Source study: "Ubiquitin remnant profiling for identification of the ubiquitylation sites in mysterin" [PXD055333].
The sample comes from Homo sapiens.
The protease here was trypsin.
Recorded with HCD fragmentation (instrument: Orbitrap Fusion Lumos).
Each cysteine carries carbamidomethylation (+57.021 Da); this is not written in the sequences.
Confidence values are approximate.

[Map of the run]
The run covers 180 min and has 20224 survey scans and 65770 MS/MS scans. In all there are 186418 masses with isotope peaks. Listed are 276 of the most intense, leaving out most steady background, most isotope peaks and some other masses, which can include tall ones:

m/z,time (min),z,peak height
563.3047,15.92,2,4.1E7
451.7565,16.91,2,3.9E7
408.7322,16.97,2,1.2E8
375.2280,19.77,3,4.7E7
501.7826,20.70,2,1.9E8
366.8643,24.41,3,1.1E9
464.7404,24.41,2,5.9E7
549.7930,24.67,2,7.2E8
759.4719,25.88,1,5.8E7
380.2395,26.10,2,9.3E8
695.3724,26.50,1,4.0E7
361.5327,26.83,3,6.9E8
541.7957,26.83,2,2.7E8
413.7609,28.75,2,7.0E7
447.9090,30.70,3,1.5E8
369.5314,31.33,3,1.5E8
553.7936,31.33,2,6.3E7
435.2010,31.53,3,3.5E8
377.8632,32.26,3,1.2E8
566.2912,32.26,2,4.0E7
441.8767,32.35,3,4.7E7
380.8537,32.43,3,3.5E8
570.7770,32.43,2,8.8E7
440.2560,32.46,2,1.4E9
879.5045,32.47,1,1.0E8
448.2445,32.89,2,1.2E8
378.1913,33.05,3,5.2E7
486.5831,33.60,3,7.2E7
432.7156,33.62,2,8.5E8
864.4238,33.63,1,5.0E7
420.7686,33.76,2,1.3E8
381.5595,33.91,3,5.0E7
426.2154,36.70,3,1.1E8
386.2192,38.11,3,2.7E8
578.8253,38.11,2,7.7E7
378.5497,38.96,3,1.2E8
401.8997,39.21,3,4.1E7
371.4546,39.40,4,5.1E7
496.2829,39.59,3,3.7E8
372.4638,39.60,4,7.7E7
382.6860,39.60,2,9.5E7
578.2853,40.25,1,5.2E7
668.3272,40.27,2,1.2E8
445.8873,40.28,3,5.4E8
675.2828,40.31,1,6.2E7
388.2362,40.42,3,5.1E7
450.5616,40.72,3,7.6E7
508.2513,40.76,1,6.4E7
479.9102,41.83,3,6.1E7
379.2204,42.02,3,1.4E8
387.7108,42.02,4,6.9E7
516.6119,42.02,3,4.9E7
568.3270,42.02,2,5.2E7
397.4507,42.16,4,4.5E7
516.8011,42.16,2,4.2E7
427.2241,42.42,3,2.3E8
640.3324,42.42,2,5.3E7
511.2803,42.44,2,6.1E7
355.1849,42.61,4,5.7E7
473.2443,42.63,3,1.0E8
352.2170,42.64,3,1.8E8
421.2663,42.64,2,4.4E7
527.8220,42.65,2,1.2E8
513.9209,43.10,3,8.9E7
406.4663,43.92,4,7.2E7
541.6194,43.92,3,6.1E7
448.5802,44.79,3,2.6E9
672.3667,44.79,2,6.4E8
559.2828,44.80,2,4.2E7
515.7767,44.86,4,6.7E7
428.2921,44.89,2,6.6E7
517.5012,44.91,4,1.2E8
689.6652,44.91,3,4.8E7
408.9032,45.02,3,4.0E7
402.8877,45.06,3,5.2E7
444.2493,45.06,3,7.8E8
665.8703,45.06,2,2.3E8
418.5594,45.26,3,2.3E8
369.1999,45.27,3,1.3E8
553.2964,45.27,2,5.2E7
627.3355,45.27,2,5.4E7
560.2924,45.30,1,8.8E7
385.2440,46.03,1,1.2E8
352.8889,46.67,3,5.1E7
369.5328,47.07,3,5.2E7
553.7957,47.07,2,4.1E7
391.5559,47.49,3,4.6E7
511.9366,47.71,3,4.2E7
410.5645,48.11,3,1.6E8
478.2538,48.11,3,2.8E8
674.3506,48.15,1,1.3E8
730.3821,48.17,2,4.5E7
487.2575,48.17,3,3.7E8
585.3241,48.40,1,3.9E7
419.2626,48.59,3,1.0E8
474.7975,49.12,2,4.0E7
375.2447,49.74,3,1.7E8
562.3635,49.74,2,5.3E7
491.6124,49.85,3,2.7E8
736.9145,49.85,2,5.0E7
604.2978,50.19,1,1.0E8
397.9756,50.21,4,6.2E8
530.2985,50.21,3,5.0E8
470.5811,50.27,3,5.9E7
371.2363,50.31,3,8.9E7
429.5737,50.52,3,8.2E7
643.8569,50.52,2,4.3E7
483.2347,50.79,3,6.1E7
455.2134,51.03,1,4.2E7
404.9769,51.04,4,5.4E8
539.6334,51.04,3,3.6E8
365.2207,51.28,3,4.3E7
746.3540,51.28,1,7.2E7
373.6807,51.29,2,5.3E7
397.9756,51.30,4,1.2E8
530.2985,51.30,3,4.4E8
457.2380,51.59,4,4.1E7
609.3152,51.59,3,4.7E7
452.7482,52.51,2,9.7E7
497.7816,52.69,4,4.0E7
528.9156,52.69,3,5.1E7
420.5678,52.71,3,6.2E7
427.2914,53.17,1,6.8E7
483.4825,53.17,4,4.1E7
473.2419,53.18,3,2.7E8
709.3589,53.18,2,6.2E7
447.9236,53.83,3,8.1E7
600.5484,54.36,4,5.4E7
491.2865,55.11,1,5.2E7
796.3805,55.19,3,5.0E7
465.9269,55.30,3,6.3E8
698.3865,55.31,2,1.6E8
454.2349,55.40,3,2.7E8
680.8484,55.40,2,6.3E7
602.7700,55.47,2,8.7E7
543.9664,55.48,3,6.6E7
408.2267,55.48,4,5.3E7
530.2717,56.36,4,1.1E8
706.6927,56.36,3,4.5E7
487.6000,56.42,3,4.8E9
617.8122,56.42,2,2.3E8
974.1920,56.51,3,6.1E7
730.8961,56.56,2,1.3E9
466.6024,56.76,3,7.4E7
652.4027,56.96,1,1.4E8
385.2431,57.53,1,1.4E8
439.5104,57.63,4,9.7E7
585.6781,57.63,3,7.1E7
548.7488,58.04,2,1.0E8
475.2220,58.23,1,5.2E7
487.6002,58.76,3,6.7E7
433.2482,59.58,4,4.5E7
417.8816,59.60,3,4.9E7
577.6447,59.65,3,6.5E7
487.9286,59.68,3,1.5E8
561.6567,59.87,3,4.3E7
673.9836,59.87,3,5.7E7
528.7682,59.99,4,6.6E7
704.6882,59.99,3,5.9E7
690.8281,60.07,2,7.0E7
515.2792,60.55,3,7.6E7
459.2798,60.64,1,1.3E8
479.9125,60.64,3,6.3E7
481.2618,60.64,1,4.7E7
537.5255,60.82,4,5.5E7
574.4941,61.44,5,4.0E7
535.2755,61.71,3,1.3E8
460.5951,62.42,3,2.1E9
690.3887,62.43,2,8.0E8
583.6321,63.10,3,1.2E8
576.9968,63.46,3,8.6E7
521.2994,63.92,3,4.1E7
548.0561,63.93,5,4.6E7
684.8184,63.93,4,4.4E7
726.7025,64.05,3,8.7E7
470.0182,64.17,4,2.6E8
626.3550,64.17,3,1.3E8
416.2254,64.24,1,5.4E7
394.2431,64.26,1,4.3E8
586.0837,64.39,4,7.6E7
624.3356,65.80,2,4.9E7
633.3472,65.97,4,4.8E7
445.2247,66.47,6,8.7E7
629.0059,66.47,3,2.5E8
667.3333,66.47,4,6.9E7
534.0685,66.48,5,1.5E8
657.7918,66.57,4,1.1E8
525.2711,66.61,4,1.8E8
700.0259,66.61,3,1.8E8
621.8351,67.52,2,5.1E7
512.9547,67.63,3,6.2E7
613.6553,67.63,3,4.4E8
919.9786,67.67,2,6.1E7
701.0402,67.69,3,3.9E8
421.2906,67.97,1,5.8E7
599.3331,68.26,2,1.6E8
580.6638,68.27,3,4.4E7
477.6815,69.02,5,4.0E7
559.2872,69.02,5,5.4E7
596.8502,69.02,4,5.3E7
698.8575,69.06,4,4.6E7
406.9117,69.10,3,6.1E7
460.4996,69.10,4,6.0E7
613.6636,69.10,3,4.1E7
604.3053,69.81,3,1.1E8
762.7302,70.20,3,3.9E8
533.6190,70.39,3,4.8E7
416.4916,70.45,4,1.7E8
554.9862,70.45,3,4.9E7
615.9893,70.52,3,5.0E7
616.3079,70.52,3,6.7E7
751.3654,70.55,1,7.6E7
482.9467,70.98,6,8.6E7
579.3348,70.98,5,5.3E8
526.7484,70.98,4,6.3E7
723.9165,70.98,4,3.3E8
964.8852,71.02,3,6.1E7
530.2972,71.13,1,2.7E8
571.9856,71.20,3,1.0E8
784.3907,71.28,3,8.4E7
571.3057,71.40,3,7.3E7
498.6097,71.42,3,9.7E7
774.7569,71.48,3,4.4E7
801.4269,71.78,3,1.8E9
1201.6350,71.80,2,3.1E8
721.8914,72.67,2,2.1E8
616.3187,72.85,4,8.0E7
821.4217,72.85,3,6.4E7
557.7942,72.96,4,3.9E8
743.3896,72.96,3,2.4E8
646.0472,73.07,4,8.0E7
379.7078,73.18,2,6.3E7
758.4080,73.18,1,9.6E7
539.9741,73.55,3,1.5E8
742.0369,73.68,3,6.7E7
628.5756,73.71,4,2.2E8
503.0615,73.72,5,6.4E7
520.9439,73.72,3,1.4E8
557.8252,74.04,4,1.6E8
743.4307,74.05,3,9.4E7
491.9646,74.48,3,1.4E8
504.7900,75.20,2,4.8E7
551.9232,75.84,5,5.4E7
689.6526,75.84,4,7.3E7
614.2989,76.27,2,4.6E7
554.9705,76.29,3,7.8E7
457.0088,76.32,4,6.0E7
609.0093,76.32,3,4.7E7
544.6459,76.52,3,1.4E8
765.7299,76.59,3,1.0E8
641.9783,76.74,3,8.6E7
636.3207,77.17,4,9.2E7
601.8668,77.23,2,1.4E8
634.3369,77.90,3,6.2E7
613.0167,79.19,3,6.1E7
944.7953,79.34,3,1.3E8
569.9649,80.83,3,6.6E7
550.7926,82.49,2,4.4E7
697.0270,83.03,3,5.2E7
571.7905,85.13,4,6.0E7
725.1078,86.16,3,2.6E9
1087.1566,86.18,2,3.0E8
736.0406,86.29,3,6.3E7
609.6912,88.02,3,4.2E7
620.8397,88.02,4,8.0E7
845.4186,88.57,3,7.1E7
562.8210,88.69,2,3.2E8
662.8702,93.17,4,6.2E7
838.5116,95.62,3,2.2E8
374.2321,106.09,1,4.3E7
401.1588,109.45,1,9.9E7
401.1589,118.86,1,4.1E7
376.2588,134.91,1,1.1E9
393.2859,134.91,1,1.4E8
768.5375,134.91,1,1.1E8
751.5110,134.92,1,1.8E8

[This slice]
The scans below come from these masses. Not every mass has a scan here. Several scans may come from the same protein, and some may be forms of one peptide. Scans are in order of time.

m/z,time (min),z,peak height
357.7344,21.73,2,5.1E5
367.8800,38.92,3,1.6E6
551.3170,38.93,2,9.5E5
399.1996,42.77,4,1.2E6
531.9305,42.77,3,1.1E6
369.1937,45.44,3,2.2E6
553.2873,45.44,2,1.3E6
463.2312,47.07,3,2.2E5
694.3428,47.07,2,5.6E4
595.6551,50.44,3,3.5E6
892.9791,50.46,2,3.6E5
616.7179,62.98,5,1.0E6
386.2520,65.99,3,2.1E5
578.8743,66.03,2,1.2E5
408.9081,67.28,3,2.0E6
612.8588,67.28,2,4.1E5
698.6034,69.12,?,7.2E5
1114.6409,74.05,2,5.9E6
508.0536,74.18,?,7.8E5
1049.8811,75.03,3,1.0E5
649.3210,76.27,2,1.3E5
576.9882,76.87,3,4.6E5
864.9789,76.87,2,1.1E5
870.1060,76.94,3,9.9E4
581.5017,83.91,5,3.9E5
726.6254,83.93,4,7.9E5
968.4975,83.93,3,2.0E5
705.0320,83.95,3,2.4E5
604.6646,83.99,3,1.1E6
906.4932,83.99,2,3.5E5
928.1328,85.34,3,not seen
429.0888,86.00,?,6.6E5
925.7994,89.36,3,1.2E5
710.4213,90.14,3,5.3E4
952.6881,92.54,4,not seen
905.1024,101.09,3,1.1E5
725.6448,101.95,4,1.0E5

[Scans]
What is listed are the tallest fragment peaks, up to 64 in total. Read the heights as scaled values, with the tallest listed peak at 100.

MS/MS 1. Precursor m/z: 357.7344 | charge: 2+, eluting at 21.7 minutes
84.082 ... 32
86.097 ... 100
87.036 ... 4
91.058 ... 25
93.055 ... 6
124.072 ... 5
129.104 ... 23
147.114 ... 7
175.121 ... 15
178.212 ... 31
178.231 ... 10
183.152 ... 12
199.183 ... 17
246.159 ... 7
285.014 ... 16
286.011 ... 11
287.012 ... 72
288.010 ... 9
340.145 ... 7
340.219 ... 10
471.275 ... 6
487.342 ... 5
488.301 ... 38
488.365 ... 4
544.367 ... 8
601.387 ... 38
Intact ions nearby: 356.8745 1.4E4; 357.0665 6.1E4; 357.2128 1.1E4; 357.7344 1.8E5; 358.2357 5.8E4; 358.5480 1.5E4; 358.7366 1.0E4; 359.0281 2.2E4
Fragment ions: no assignments
Proposed peptide: no confident match

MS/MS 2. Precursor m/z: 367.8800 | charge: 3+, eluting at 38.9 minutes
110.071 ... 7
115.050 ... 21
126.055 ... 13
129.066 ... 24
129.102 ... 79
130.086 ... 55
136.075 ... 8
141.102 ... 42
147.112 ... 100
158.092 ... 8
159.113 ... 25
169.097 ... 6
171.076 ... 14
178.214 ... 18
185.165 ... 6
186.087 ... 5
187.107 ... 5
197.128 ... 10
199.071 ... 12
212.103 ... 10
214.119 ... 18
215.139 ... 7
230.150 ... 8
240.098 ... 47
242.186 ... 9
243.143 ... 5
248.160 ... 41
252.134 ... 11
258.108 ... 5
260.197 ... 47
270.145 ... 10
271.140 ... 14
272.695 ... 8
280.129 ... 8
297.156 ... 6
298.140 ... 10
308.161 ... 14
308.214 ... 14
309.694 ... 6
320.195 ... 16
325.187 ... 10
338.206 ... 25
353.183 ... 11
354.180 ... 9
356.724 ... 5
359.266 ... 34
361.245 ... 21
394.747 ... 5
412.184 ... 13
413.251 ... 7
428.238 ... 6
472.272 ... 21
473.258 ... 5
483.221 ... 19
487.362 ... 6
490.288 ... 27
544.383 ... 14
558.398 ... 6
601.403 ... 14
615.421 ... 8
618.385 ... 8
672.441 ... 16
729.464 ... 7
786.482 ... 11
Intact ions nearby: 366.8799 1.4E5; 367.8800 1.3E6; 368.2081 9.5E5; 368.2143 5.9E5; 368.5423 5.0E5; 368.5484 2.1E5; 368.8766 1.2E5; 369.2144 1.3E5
Fragment ions: y1 at 147.112 | y2 at 260.197 | y3 at 359.266 | y4 at 601.403 | y5 at 672.441 | y6 at 786.482 | y1-H2O at 129.102 | y1-NH3 at 130.086 | y2-H2O at 242.186 | b2-H2O at 199.071 | b3-H2O at 298.140 | b4-H2O at 412.184 | b5-H2O at 483.221 | int AK(gg)V at 413.251
Proposed peptide: ESVNAK(gg)VLK
Match probability: 0.99
From: Ubiquitin carboxyl-terminal hydrolase 14 (USP14, P54578)

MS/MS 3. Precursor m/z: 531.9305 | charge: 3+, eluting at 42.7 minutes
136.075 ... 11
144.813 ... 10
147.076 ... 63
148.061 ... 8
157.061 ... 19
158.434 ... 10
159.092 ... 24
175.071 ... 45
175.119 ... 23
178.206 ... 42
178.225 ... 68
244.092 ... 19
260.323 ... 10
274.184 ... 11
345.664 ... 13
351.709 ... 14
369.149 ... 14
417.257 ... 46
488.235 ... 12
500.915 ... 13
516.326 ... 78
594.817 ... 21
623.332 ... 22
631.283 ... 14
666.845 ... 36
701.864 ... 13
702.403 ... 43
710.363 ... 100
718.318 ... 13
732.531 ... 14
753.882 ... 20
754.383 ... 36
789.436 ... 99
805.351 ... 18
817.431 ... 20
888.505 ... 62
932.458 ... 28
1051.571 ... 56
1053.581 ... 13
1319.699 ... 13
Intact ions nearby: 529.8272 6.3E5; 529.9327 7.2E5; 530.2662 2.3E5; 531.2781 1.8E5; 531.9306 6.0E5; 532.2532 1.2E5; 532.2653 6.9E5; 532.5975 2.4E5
Fragment ions: y1 at 175.119 | y2 at 417.257 | y3 at 516.326 | y4 at 702.403 | y4++ at 351.709 | y5 at 789.436 | y6 at 888.505 | y7 at 1051.571 | y8++ at 594.817 | y9++ at 623.332 | y10++ at 666.845 | y11++ at 710.363 | y12++ at 753.882 | b2 at 175.071 | b8 at 805.351 | b2-H2O at 157.061 | b3-H2O at 244.092 | a2 at 147.076 | imm(Y) at 136.075 | imm(W) at 159.092
Proposed peptide: SSSSGHYVSWVK(gg)R
Match probability: 0.99
From: Ubiquitin carboxyl-terminal hydrolase 14 (USP14, P54578)

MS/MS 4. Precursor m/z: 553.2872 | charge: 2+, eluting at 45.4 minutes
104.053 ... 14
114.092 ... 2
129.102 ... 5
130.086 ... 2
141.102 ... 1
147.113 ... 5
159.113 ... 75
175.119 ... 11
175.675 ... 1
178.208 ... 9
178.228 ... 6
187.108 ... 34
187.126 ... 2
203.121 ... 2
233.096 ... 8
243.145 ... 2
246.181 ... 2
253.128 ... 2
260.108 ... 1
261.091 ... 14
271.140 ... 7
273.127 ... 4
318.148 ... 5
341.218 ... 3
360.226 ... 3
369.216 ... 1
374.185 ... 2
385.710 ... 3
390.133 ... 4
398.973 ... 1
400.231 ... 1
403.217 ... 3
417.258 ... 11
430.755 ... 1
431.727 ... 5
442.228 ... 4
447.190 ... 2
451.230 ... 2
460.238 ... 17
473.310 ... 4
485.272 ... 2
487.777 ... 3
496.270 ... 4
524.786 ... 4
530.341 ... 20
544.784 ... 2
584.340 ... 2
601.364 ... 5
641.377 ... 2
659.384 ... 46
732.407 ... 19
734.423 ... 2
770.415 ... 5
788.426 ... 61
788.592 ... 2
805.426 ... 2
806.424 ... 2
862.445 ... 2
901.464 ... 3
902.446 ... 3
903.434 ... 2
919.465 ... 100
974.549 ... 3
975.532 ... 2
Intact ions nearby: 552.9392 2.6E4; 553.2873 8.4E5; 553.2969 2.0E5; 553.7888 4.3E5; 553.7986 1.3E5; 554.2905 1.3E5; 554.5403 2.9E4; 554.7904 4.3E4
Fragment ions: y1 at 175.119 | y2 at 417.258 | y3 at 530.341 | y4 at 659.384 | y5 at 788.426 | y6 at 919.465 | y6++ at 460.238 | b2 at 187.108 | b3 at 318.148 | b4 at 447.190 | y2-NH3 at 400.231 | y4-H2O at 641.377 | y5-H2O at 770.415 | y5-H2O++ at 385.710 | y6-H2O at 901.464 | y6-NH3 at 902.446 | y6-H2O++ at 451.230 | a2 at 159.113 | int ME-CO at 233.096 | int ME at 261.091 | int MEE at 390.133 | int ELK(gg) at 485.272 | imm(M) at 104.053
Proposed peptide: SVMEELK(gg)R
Match probability: 0.99
From: Protein mago nashi homolog 2 (MAGOHB, Q96A72) (or a close relative)

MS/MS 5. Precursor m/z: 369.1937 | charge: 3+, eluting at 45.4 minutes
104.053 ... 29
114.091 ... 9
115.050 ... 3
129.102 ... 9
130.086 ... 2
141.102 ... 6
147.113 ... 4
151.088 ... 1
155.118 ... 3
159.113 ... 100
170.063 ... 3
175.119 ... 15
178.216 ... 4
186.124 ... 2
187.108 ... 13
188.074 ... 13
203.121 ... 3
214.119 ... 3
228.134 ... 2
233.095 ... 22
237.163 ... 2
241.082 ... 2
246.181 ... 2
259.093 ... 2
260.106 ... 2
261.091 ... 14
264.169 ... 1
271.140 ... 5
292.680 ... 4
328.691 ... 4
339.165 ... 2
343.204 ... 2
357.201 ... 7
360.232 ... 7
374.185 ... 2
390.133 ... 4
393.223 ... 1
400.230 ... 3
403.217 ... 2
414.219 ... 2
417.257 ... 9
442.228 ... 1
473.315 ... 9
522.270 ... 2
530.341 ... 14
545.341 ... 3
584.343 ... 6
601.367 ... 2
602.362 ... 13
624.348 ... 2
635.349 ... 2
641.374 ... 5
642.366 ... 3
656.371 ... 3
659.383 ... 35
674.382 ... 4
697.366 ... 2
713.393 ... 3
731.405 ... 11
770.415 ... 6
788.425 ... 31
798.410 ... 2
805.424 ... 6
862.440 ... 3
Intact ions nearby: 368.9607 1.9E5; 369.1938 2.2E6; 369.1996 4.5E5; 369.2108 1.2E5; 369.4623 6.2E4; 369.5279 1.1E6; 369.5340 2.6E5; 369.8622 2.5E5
The same neutral mass as scan 4, in a different charge state and at about the same time. Recurring here: that scan's b2, y1, y2, y3, y4 and y5.
Fragment ions: y1 at 175.119 | y2 at 417.257 | y3 at 530.341 | y4 at 659.383 | y5 at 788.425 | b2 at 187.108 | y2-NH3 at 400.230 | y4-H2O at 641.374 | y5-H2O at 770.415 | a2 at 159.113 | int ME-CO at 233.095 | int EE-H2O at 241.082 | int EE at 259.093 | int ME at 261.091 | int MEE at 390.133 | imm(M) at 104.053
Proposed peptide: SVMEELK(gg)R
Match probability: 0.99
From: Protein mago nashi homolog 2 (MAGOHB, Q96A72) (or a close relative)

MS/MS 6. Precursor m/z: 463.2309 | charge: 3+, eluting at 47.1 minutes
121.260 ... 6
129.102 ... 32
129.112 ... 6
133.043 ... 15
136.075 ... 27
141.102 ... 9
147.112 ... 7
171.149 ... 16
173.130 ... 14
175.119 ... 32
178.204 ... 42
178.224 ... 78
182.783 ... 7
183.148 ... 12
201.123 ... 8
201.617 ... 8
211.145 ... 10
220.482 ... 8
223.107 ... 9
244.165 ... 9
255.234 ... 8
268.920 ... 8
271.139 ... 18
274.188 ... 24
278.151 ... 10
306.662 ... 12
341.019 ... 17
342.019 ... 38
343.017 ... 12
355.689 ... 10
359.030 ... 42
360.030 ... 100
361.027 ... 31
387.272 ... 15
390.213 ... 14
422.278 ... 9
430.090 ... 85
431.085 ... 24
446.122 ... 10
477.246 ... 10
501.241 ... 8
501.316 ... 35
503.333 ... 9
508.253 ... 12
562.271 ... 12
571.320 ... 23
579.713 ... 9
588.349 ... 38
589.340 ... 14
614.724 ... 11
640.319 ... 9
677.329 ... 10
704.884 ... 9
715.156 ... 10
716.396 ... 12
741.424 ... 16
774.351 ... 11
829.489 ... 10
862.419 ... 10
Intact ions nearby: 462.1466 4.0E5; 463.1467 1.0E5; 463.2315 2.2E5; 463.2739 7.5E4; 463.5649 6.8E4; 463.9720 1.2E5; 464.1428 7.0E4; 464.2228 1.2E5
Fragment ions: y1 at 175.119 | y2 at 274.188 | y3 at 387.272 | y4 at 501.316 | y5 at 588.349 | b2 at 390.213 | b3 at 477.246 | b4 at 640.319 | y5-NH3 at 571.320 | imm(C(cam)) at 133.043 | imm(Y) at 136.075
Proposed peptide: FK(gg)SYCSNLVR
Match probability: 0.99
From: FACT complex subunit SPT16 (SUPT16H, Q9Y5B9)

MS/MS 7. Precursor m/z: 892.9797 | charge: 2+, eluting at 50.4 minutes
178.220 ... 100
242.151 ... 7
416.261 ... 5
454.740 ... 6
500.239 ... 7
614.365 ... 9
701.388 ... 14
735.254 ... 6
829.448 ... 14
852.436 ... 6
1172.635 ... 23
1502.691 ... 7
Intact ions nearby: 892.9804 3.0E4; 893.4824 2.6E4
Fragment ions: y3 at 416.261 | y5 at 614.365 | y6 at 701.388 | y7 at 829.448 | y9 at 1172.635 | b2 at 242.151 | b4 at 500.239
Proposed peptide: LQEEITK(gg)QSPTLQR
Match probability: 0.99
From: Ubiquitin carboxyl-terminal hydrolase 14 (USP14, P54578)

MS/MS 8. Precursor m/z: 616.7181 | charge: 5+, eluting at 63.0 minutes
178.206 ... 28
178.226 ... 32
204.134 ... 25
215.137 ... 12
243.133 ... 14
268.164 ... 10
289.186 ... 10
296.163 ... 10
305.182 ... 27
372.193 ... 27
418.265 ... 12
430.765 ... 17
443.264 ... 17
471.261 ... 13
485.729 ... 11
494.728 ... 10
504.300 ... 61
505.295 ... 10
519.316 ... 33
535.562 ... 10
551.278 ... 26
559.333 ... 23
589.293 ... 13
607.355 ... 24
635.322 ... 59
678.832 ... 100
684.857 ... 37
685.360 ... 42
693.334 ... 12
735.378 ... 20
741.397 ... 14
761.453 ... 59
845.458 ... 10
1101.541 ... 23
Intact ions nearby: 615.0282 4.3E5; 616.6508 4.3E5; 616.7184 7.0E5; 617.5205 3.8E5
Fragment ions: y3 at 289.186 | y11++ at 678.832 | y12++ at 735.378 | b9++ at 494.728 | b10 at 1101.541 | b10++ at 551.278 | b12++ at 635.322 | b13++ at 684.857 | b14++ at 741.397 | b9-H2O++ at 485.729 | int PAV at 268.164 | int PSK(gg)EH at 693.334 | b13++ M+1 at 685.360
Proposed peptide: HALDAHQQSIPAVLEIPSK(gg)EHPYDAAK
Match probability: 0.75
Competing matches: HALDAHQQSIPAVLEIPSKEHPYDAAK(gg) (prob. 0.10)
The doubt is over which residue is modified.
From: V-type proton ATPase subunit F (ATP6V1F, Q16864)

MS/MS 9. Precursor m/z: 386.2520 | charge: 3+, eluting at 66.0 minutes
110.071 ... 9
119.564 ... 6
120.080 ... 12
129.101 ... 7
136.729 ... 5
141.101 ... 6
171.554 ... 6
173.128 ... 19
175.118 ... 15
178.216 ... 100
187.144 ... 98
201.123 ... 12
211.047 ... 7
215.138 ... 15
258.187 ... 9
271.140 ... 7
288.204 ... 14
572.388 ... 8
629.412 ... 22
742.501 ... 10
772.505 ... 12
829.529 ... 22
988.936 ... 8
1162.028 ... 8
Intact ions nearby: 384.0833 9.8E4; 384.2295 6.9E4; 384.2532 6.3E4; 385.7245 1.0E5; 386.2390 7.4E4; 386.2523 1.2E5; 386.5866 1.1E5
Fragment ions: y1 at 175.118 | y2 at 288.204 | y4 at 629.412 | y5 at 742.501 | y6 at 829.529 | b2 at 215.138 | a2 at 187.144 | int LS-CO at 173.128 | int LS at 201.123
Proposed peptide: TLLSLK(gg)VLR
Match probability: 0.99
From: Importin-11 (IPO11, Q9UI26)

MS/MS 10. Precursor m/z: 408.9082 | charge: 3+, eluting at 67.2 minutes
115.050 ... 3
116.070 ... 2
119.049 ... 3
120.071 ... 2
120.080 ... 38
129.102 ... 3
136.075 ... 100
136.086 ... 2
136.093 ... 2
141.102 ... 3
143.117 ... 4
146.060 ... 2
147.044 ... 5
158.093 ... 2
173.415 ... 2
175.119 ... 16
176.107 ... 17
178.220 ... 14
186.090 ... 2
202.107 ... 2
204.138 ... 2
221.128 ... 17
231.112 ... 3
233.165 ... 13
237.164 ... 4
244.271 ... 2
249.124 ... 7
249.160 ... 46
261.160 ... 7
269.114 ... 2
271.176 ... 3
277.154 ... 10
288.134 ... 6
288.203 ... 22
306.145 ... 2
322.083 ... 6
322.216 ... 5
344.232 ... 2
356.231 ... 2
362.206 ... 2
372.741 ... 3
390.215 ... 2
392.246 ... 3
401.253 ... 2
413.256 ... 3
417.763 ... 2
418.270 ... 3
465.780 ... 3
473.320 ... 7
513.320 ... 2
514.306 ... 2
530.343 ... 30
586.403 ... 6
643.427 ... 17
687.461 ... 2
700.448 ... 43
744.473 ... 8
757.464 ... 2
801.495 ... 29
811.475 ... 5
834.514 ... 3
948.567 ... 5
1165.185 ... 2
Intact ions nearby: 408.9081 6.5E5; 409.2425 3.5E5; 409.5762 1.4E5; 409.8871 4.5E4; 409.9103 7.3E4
Fragment ions: y1 at 175.119 | y2 at 288.203 | y3 at 530.343 | y4 at 643.427 | y4++ at 322.216 | y5 at 700.448 | y6 at 801.495 | y6++ at 401.253 | y7 at 948.567 | b2 at 277.154 | y1-NH3 at 158.093 | y2-NH3 at 271.176 | y2-NH3++ at 136.093 | y3-NH3 at 513.320 | y6-H2O++ at 392.246 | y7-H2O++ at 465.780 | a2 at 249.160 | int FT-CO at 221.128 | int FT-H2O at 231.112 | int LF-CO at 233.165 | int FT at 249.124 | int LF at 261.160 | int FTG-H2O at 288.134 | int FTG at 306.145 | int LK(gg) at 356.231 | int LFT at 362.206 | imm(F) at 120.080 | imm(Y) at 136.075
Proposed peptide: YLFTGLK(gg)LR
Match probability: 0.99
From: Ubiquitin carboxyl-terminal hydrolase 14 (USP14, P54578)

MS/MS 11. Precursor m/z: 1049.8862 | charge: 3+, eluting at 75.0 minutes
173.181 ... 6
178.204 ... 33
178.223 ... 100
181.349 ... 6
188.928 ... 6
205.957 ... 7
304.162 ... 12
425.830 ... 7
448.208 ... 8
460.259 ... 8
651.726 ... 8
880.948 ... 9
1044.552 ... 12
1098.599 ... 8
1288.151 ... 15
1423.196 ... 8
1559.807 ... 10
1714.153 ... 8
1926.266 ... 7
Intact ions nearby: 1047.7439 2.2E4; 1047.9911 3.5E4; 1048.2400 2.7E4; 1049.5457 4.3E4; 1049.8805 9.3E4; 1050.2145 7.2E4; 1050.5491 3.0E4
Fragment ions: no assignments
Proposed peptide: none found

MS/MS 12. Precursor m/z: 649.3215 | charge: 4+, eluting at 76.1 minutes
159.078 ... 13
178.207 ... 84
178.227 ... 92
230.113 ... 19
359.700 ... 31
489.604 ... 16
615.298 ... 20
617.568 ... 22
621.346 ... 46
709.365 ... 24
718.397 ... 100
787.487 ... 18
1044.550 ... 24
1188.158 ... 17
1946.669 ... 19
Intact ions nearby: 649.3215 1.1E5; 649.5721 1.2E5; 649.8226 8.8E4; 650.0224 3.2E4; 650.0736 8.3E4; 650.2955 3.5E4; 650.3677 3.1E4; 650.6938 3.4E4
Fragment ions: y5 at 621.346 | y6 at 718.397 | y6++ at 359.700 | b4 at 615.298 | b11++ at 709.365
Proposed peptide: WGK(gg)EKFEGVELNTDEPPMVFK
Match probability: 0.30
Competing matches: WGKEK(gg)FEGVELNTDEPPMVFK (prob. 0.25)
The doubt is over which residue is modified.
From: Ubiquitin carboxyl-terminal hydrolase 14 (USP14, P54578), if the peptide is right

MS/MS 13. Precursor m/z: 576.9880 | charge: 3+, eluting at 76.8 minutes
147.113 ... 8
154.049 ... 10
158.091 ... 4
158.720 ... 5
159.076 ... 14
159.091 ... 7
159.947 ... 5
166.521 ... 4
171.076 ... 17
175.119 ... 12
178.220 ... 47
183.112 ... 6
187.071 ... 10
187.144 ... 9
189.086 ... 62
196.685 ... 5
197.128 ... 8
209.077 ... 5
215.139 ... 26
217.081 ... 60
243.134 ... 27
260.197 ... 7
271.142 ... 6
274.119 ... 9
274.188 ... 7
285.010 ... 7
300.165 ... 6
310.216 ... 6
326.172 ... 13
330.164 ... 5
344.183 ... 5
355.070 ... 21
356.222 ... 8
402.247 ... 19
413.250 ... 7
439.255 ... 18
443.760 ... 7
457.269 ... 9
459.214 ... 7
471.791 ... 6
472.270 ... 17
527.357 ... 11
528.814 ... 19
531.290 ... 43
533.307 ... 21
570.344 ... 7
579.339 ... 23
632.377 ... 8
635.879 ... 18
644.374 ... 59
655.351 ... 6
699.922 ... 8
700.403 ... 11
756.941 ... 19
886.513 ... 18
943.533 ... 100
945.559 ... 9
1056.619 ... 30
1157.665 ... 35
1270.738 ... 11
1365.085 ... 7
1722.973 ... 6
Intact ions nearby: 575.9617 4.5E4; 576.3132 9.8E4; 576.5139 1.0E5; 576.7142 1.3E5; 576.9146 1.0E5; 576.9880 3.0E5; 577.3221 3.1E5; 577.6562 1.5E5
Fragment ions: y1 at 175.119 | y2 at 274.188 | y3 at 402.247 | y4 at 531.290 | y5 at 644.374 | y6 at 886.513 | y6++ at 443.760 | y7 at 943.533 | y7++ at 472.270 | y8 at 1056.619 | y8++ at 528.814 | y9 at 1157.665 | y9++ at 579.339 | y10++ at 635.879 | y11++ at 700.403 | y12++ at 756.941 | b2 at 217.081 | b3 at 330.164 | b4 at 459.214 | y1-NH3 at 158.091 | b11-H2O++ at 655.351 | a2 at 189.086 | int LT-CO at 187.144 | int LT-H2O at 197.128 | int LT at 215.139 | int EL at 243.134 | int GK(gg) at 300.165 | int ELT-H2O at 326.172 | int ELT at 344.183 | int LEL at 356.222 | int LGK(gg) at 413.250 | int LELT at 457.269
Proposed peptide: SELELTLGK(gg)LEQVR
Match probability: 0.99
From: Plectin (PLEC, Q15149)

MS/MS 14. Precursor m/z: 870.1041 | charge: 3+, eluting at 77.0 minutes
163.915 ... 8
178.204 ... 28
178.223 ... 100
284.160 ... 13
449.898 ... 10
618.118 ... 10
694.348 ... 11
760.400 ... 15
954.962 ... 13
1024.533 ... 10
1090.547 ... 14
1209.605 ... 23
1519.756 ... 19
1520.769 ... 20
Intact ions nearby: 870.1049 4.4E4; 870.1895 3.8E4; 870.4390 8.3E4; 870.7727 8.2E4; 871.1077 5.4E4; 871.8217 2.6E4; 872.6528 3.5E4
Fragment ions: y6 at 694.348 | y9 at 1209.605 | y12 at 1519.756 | y12++ at 760.400 | y16++ at 954.962 | b3-H2O at 284.160 | y12 M+1 at 1520.769
Proposed peptide: TTVEGLVSTNSPNVWSK(gg)YGGLER
Match probability: 0.60
From: Run domain Beclin-1-interacting and cysteine-rich domain-containing protein (RUBCN, Q92622), if the peptide is right

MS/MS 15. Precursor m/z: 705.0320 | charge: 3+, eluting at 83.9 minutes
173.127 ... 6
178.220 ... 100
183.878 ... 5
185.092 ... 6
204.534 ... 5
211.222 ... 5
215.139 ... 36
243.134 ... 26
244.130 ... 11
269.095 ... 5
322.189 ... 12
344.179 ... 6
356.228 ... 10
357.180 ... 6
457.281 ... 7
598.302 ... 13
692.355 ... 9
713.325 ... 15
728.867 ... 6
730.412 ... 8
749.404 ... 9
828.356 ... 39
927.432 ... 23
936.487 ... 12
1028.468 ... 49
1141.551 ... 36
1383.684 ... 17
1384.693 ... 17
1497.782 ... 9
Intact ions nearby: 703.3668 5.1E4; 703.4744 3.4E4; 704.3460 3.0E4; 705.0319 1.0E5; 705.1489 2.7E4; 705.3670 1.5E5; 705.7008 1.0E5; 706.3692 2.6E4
Fragment ions: y2 at 322.189 | y4 at 598.302 | y5 at 713.325 | y6 at 828.356 | y7 at 927.432 | y8 at 1028.468 | y9 at 1141.551 | y10 at 1383.684 | y10++ at 692.355 | b2 at 243.134 | b3 at 344.179 | b7 at 730.412 | b13-H2O at 1497.782 | b13-H2O++ at 749.404 | a2 at 215.139 | int LK(gg) at 356.228 | int TLK(gg) at 457.281 | y10 M+1 at 1384.693
Proposed peptide: IETATTLK(gg)LTVDDFEFR
Match probability: 0.99
From: Importin-11 (IPO11, Q9UI26)

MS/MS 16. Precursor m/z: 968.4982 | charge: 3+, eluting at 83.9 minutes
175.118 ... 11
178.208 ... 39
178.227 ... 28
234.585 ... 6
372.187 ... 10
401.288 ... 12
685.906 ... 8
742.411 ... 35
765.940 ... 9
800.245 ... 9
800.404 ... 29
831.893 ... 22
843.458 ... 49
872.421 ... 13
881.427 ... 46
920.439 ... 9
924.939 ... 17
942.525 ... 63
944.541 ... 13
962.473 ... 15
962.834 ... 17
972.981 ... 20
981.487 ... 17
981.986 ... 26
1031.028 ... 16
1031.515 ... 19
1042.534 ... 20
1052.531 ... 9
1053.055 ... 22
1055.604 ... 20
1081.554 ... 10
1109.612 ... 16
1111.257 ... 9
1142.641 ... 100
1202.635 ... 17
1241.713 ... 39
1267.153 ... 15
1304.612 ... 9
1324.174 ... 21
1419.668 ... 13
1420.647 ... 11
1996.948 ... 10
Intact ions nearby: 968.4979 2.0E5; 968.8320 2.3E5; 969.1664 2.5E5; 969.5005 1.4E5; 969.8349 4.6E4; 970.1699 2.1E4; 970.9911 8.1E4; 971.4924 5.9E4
Fragment ions: y1 at 175.118 | y3 at 401.288 | y6 at 742.411 | y7 at 843.458 | y8 at 942.525 | y9 at 1055.604 | y10 at 1142.641 | y11 at 1241.713 | y17++ at 1052.531 | y21++ at 1324.174 | b3 at 372.187 | b6 at 800.404 | b7 at 1042.534 | b9 at 1304.612 | b10 at 1419.668 | b12++ at 831.893 | b13++ at 881.427 | b14++ at 924.939 | b15++ at 981.487 | b16++ at 1031.028 | b17++ at 1081.554 | b13-H2O++ at 872.421 | b15-NH3++ at 972.981 | precursor-NH3+++ at 962.834 | b15++ M+1 at 981.986
Proposed peptide: KQDEWIK(gg)FDDDKVSIVTPEDILR
Match probability: 0.85
Competing matches: KQDEWIKFDDDK(gg)VSIVTPEDILR (prob. 0.15)
The doubt is over which residue is modified.
From: Ubiquitin carboxyl-terminal hydrolase 14 (USP14, P54578)

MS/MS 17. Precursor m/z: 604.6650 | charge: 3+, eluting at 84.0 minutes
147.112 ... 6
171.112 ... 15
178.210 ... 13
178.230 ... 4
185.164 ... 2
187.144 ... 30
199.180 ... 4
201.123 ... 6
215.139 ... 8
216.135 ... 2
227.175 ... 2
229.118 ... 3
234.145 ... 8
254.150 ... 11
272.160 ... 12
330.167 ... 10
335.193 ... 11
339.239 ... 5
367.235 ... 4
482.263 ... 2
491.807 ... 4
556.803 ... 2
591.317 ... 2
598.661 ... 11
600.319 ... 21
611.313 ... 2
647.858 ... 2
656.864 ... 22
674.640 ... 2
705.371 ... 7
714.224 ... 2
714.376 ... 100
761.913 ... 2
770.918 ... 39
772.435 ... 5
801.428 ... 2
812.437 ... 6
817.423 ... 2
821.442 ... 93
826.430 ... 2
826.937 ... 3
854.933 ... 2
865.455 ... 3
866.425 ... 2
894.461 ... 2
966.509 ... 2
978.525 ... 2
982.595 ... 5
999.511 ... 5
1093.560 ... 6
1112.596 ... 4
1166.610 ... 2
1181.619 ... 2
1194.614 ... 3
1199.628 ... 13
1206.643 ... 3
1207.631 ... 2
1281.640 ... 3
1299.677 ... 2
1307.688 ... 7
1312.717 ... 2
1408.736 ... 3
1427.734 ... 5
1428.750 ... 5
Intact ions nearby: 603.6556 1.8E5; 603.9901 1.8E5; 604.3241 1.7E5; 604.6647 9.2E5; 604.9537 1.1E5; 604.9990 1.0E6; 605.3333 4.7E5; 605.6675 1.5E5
Fragment ions: y1 at 147.112 | y9 at 1312.717 | y9++ at 656.864 | y10 at 1427.734 | y10++ at 714.376 | y11++ at 770.918 | y12++ at 821.442 | b2 at 171.112 | b3 at 272.160 | y9-H2O++ at 647.858 | y10-H2O++ at 705.371 | y11-H2O++ at 761.913 | y12-H2O++ at 812.437 | b3-H2O at 254.150 | b4-H2O at 367.235 | b5-H2O at 482.263 | precursor-H2O+++ at 598.661 | int TL-CO at 187.144 | int VT at 201.123 | int TL at 215.139 | int LD at 229.118 | int TLD at 330.167 | y10 M+1 at 1428.750
Proposed peptide: AVTLDK(gg)DAYYRRVK
Match probability: 0.85
From: FACT complex subunit SPT16 (SUPT16H, Q9Y5B9)

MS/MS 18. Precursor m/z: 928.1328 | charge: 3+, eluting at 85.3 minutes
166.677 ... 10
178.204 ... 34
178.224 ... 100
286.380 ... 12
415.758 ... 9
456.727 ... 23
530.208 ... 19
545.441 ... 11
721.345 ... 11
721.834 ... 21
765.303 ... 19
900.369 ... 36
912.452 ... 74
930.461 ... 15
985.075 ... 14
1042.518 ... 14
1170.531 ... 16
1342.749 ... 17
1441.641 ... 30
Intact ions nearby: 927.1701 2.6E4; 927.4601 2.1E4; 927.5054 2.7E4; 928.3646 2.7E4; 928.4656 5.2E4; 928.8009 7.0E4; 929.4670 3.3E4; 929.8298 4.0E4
Fragment ions: y9 at 912.452 | y9++ at 456.727 | y11 at 1170.531 | y14 at 1441.641 | int PSSEE at 530.208
Proposed peptide: SVLGCWK(gg)GLLLPSSEEPGPAQEASR
Match probability: 0.60
From: Separin (ESPL1, Q14674), if the peptide is right

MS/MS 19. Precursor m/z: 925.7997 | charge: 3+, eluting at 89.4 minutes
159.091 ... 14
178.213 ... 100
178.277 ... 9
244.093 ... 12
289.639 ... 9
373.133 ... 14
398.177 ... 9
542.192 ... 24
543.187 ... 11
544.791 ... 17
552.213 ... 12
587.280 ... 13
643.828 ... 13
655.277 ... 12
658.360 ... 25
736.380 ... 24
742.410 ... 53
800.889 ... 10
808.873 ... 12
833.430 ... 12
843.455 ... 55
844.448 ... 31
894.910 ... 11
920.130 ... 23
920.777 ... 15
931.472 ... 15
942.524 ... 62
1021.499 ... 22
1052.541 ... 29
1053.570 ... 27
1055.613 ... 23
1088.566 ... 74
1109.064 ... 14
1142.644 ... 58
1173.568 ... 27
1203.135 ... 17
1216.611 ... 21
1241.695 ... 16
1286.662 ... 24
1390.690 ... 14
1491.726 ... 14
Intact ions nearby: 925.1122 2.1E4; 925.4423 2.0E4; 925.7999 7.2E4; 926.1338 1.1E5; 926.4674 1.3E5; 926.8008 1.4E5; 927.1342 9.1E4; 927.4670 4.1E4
Compared with scan 16, this peptide measures about 128.10 Da lighter. The peaks in common include that scan's y6, y7, y8, y9, y10, y11 and y17++. Shifted by that mass: scan 16's b3 to 244.093 (b2 here).
Fragment ions: y6 at 742.410 | y7 at 843.455 | y8 at 942.524 | y9 at 1055.613 | y10 at 1142.644 | y11 at 1241.695 | y16++ at 931.472 | y17++ at 1052.541 | b2 at 244.093 | b3 at 373.133 | b4-NH3 at 542.192 | b5-NH3 at 655.277 | b12-NH3++ at 808.873 | precursor-NH3+++ at 920.130 | imm(W) at 159.091
Proposed peptide: QDEWIK(gg)FDDDKVSIVTPEDILR
Match probability: 0.70
Competing matches: QDEWIKFDDDK(gg)VSIVTPEDILR (prob. 0.20)
The doubt is over which residue is modified.
From: Ubiquitin carboxyl-terminal hydrolase 14 (USP14, P54578)

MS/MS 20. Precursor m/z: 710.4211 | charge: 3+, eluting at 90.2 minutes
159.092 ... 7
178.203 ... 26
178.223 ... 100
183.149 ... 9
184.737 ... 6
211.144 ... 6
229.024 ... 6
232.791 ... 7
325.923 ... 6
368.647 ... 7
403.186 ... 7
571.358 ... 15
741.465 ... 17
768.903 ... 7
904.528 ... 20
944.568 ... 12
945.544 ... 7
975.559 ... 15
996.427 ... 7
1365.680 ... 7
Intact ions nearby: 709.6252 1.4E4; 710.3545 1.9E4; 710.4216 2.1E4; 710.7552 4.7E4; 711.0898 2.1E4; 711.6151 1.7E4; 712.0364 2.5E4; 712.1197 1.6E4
Fragment ions: y5 at 571.358 | y7 at 741.465 | y8 at 904.528 | y9 at 975.559 | b8 at 944.568
Proposed peptide: LK(gg)YLIGAAPIAYGLPVSLR
Match probability: 0.90
From: Separin (ESPL1, Q14674)

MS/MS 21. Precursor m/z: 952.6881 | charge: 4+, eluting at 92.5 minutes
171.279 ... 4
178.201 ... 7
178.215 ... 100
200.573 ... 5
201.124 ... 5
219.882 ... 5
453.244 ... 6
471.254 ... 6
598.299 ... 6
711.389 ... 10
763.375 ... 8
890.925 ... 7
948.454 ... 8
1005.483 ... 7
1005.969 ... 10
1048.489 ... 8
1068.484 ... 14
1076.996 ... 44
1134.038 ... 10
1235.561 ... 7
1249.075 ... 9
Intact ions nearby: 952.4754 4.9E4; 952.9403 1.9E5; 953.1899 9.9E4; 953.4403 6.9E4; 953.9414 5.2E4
Fragment ions: y5 at 598.299 | y6 at 711.389 | y15++ at 890.925 | y18++ at 1048.489 | y19++ at 1076.996 | b3 at 471.254 | b5 at 763.375 | y19-NH3++ at 1068.484 | b3-H2O at 453.244 | a2 at 201.124
Proposed peptide: EVK(gg)YEPFSFADDIGSNNCGYYDLQAVLTHQGR
Match probability: 0.60
From: Ubiquitin carboxyl-terminal hydrolase 14 (USP14, P54578), if the peptide is right

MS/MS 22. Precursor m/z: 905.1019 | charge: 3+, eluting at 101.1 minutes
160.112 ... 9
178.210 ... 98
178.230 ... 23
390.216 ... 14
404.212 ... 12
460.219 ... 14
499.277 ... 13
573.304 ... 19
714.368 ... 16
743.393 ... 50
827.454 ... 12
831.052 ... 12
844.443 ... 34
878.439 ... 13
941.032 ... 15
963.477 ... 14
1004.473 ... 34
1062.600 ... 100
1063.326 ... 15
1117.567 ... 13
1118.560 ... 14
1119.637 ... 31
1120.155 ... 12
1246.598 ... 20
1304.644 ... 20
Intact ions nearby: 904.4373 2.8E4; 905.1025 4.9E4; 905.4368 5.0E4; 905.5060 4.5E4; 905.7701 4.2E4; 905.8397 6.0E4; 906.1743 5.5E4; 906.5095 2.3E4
Fragment ions: y3 at 404.212 | y6 at 743.393 | y7 at 844.443 | y8 at 1004.473 | y9 at 1117.567 | y10 at 1246.598 | b10 at 1304.644 | y9 M+1 at 1118.560
Proposed peptide: DVK(gg)FPLMLDMYELCTPELQEK
Match probability: 0.90
From: Ubiquitin carboxyl-terminal hydrolase 14 (USP14, P54578)

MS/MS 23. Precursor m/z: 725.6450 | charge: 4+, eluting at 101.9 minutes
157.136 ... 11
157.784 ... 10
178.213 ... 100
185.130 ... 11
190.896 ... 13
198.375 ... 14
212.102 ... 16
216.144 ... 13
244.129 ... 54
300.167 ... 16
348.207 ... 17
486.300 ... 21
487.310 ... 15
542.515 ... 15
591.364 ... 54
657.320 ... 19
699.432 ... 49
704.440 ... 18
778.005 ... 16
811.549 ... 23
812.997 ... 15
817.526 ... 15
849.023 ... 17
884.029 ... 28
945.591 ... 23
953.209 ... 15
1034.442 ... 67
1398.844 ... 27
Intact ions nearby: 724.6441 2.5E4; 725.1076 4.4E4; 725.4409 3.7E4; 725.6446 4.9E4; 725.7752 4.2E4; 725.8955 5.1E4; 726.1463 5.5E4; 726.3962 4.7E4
Fragment ions: y5 at 591.364 | y6 at 704.440 | y7 at 817.526 | y8 at 945.591 | y12++ at 699.432 | y14++ at 812.997 | y16++ at 884.029 | b2 at 300.167 | b5 at 657.320 | b8 at 1034.442 | int AI-CO at 157.136 | int AI at 185.130 | int NP at 212.102
Proposed peptide: GK(gg)EIDFDDVAAINPELLQLLPLHPK
Match probability: 0.90
From: Kinesin-like protein KIF2C (KIF2C, Q99661)

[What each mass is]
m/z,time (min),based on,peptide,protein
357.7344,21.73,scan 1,unassigned,-
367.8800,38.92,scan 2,ESVNAK(gg)VLK,USP14
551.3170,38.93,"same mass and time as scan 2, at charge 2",ESVNAK(gg)VLK,USP14
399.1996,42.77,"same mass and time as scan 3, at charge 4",SSSSGHYVSWVK(gg)R,USP14
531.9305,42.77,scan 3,SSSSGHYVSWVK(gg)R,USP14
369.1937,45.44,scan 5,SVMEELK(gg)R,MAGOHB (or a close relative)
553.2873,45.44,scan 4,SVMEELK(gg)R,MAGOHB (or a close relative)
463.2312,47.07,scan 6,FK(gg)SYCSNLVR,SUPT16H
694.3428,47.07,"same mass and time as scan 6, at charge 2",FK(gg)SYCSNLVR,SUPT16H
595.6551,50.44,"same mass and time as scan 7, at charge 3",LQEEITK(gg)QSPTLQR,USP14
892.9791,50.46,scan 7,LQEEITK(gg)QSPTLQR,USP14
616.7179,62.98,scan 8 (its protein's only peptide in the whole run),HALDAHQQSIPAVLEIPSK(gg)EHPYDAAK (site uncertain),ATP6V1F (rests on one peptide)
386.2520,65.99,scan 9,TLLSLK(gg)VLR,IPO11
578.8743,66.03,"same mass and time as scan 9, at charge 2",TLLSLK(gg)VLR,IPO11
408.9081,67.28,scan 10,YLFTGLK(gg)LR,USP14
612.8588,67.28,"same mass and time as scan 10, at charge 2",YLFTGLK(gg)LR,USP14
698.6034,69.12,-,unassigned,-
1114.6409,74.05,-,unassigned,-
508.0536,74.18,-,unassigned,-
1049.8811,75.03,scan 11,unassigned,-
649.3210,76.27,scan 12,WGK(gg)EKFEGVELNTDEPPMVFK (only a guess),"USP14, if the peptide is right"
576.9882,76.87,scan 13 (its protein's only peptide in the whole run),SELELTLGK(gg)LEQVR,PLEC (rests on one peptide)
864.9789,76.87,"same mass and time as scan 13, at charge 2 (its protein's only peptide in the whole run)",SELELTLGK(gg)LEQVR,PLEC (rests on one peptide)
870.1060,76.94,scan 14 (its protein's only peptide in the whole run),TTVEGLVSTNSPNVWSK(gg)YGGLER (uncertain),"RUBCN, if the peptide is right (rests on one peptide)"
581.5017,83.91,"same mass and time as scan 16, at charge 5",KQDEWIK(gg)FDDDKVSIVTPEDILR (site uncertain),USP14
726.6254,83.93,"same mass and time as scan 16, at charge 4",KQDEWIK(gg)FDDDKVSIVTPEDILR (site uncertain),USP14
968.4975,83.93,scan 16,KQDEWIK(gg)FDDDKVSIVTPEDILR (site uncertain),USP14
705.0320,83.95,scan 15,IETATTLK(gg)LTVDDFEFR,IPO11
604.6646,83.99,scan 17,AVTLDK(gg)DAYYRRVK,SUPT16H
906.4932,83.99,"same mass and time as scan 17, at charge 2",AVTLDK(gg)DAYYRRVK,SUPT16H
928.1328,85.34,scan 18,SVLGCWK(gg)GLLLPSSEEPGPAQEASR (uncertain),"ESPL1, if the peptide is right"
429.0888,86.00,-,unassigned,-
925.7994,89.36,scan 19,QDEWIK(gg)FDDDKVSIVTPEDILR (site uncertain),USP14
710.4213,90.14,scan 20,LK(gg)YLIGAAPIAYGLPVSLR,ESPL1
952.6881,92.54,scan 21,EVK(gg)YEPFSFADDIGSNNCGYYDLQAVLTHQGR (uncertain),"USP14, if the peptide is right"
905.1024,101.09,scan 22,DVK(gg)FPLMLDMYELCTPELQEK,USP14
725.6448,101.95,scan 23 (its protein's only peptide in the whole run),GK(gg)EIDFDDVAAINPELLQLLPLHPK,KIF2C (rests on one peptide)

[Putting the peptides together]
- Scans 2, 3, 7, 10, 16, 19 and 22: 7 peptides of Ubiquitin carboxyl-terminal hydrolase 14 (USP14, P54578). These scans cover residues 285-307, 337-366 and 430-465 of its 494 residues. Scans 12 and 21 may belong here too.
- Scans 6 and 17: 2 peptides of FACT complex subunit SPT16 (SUPT16H, Q9Y5B9). These scans cover residues 2-15 and 279-288 of its 1047 residues.
- Scans 9 and 15: 2 peptides of Importin-11 (IPO11, Q9UI26). These scans cover residues 211-219 and 533-549 of its 975 residues.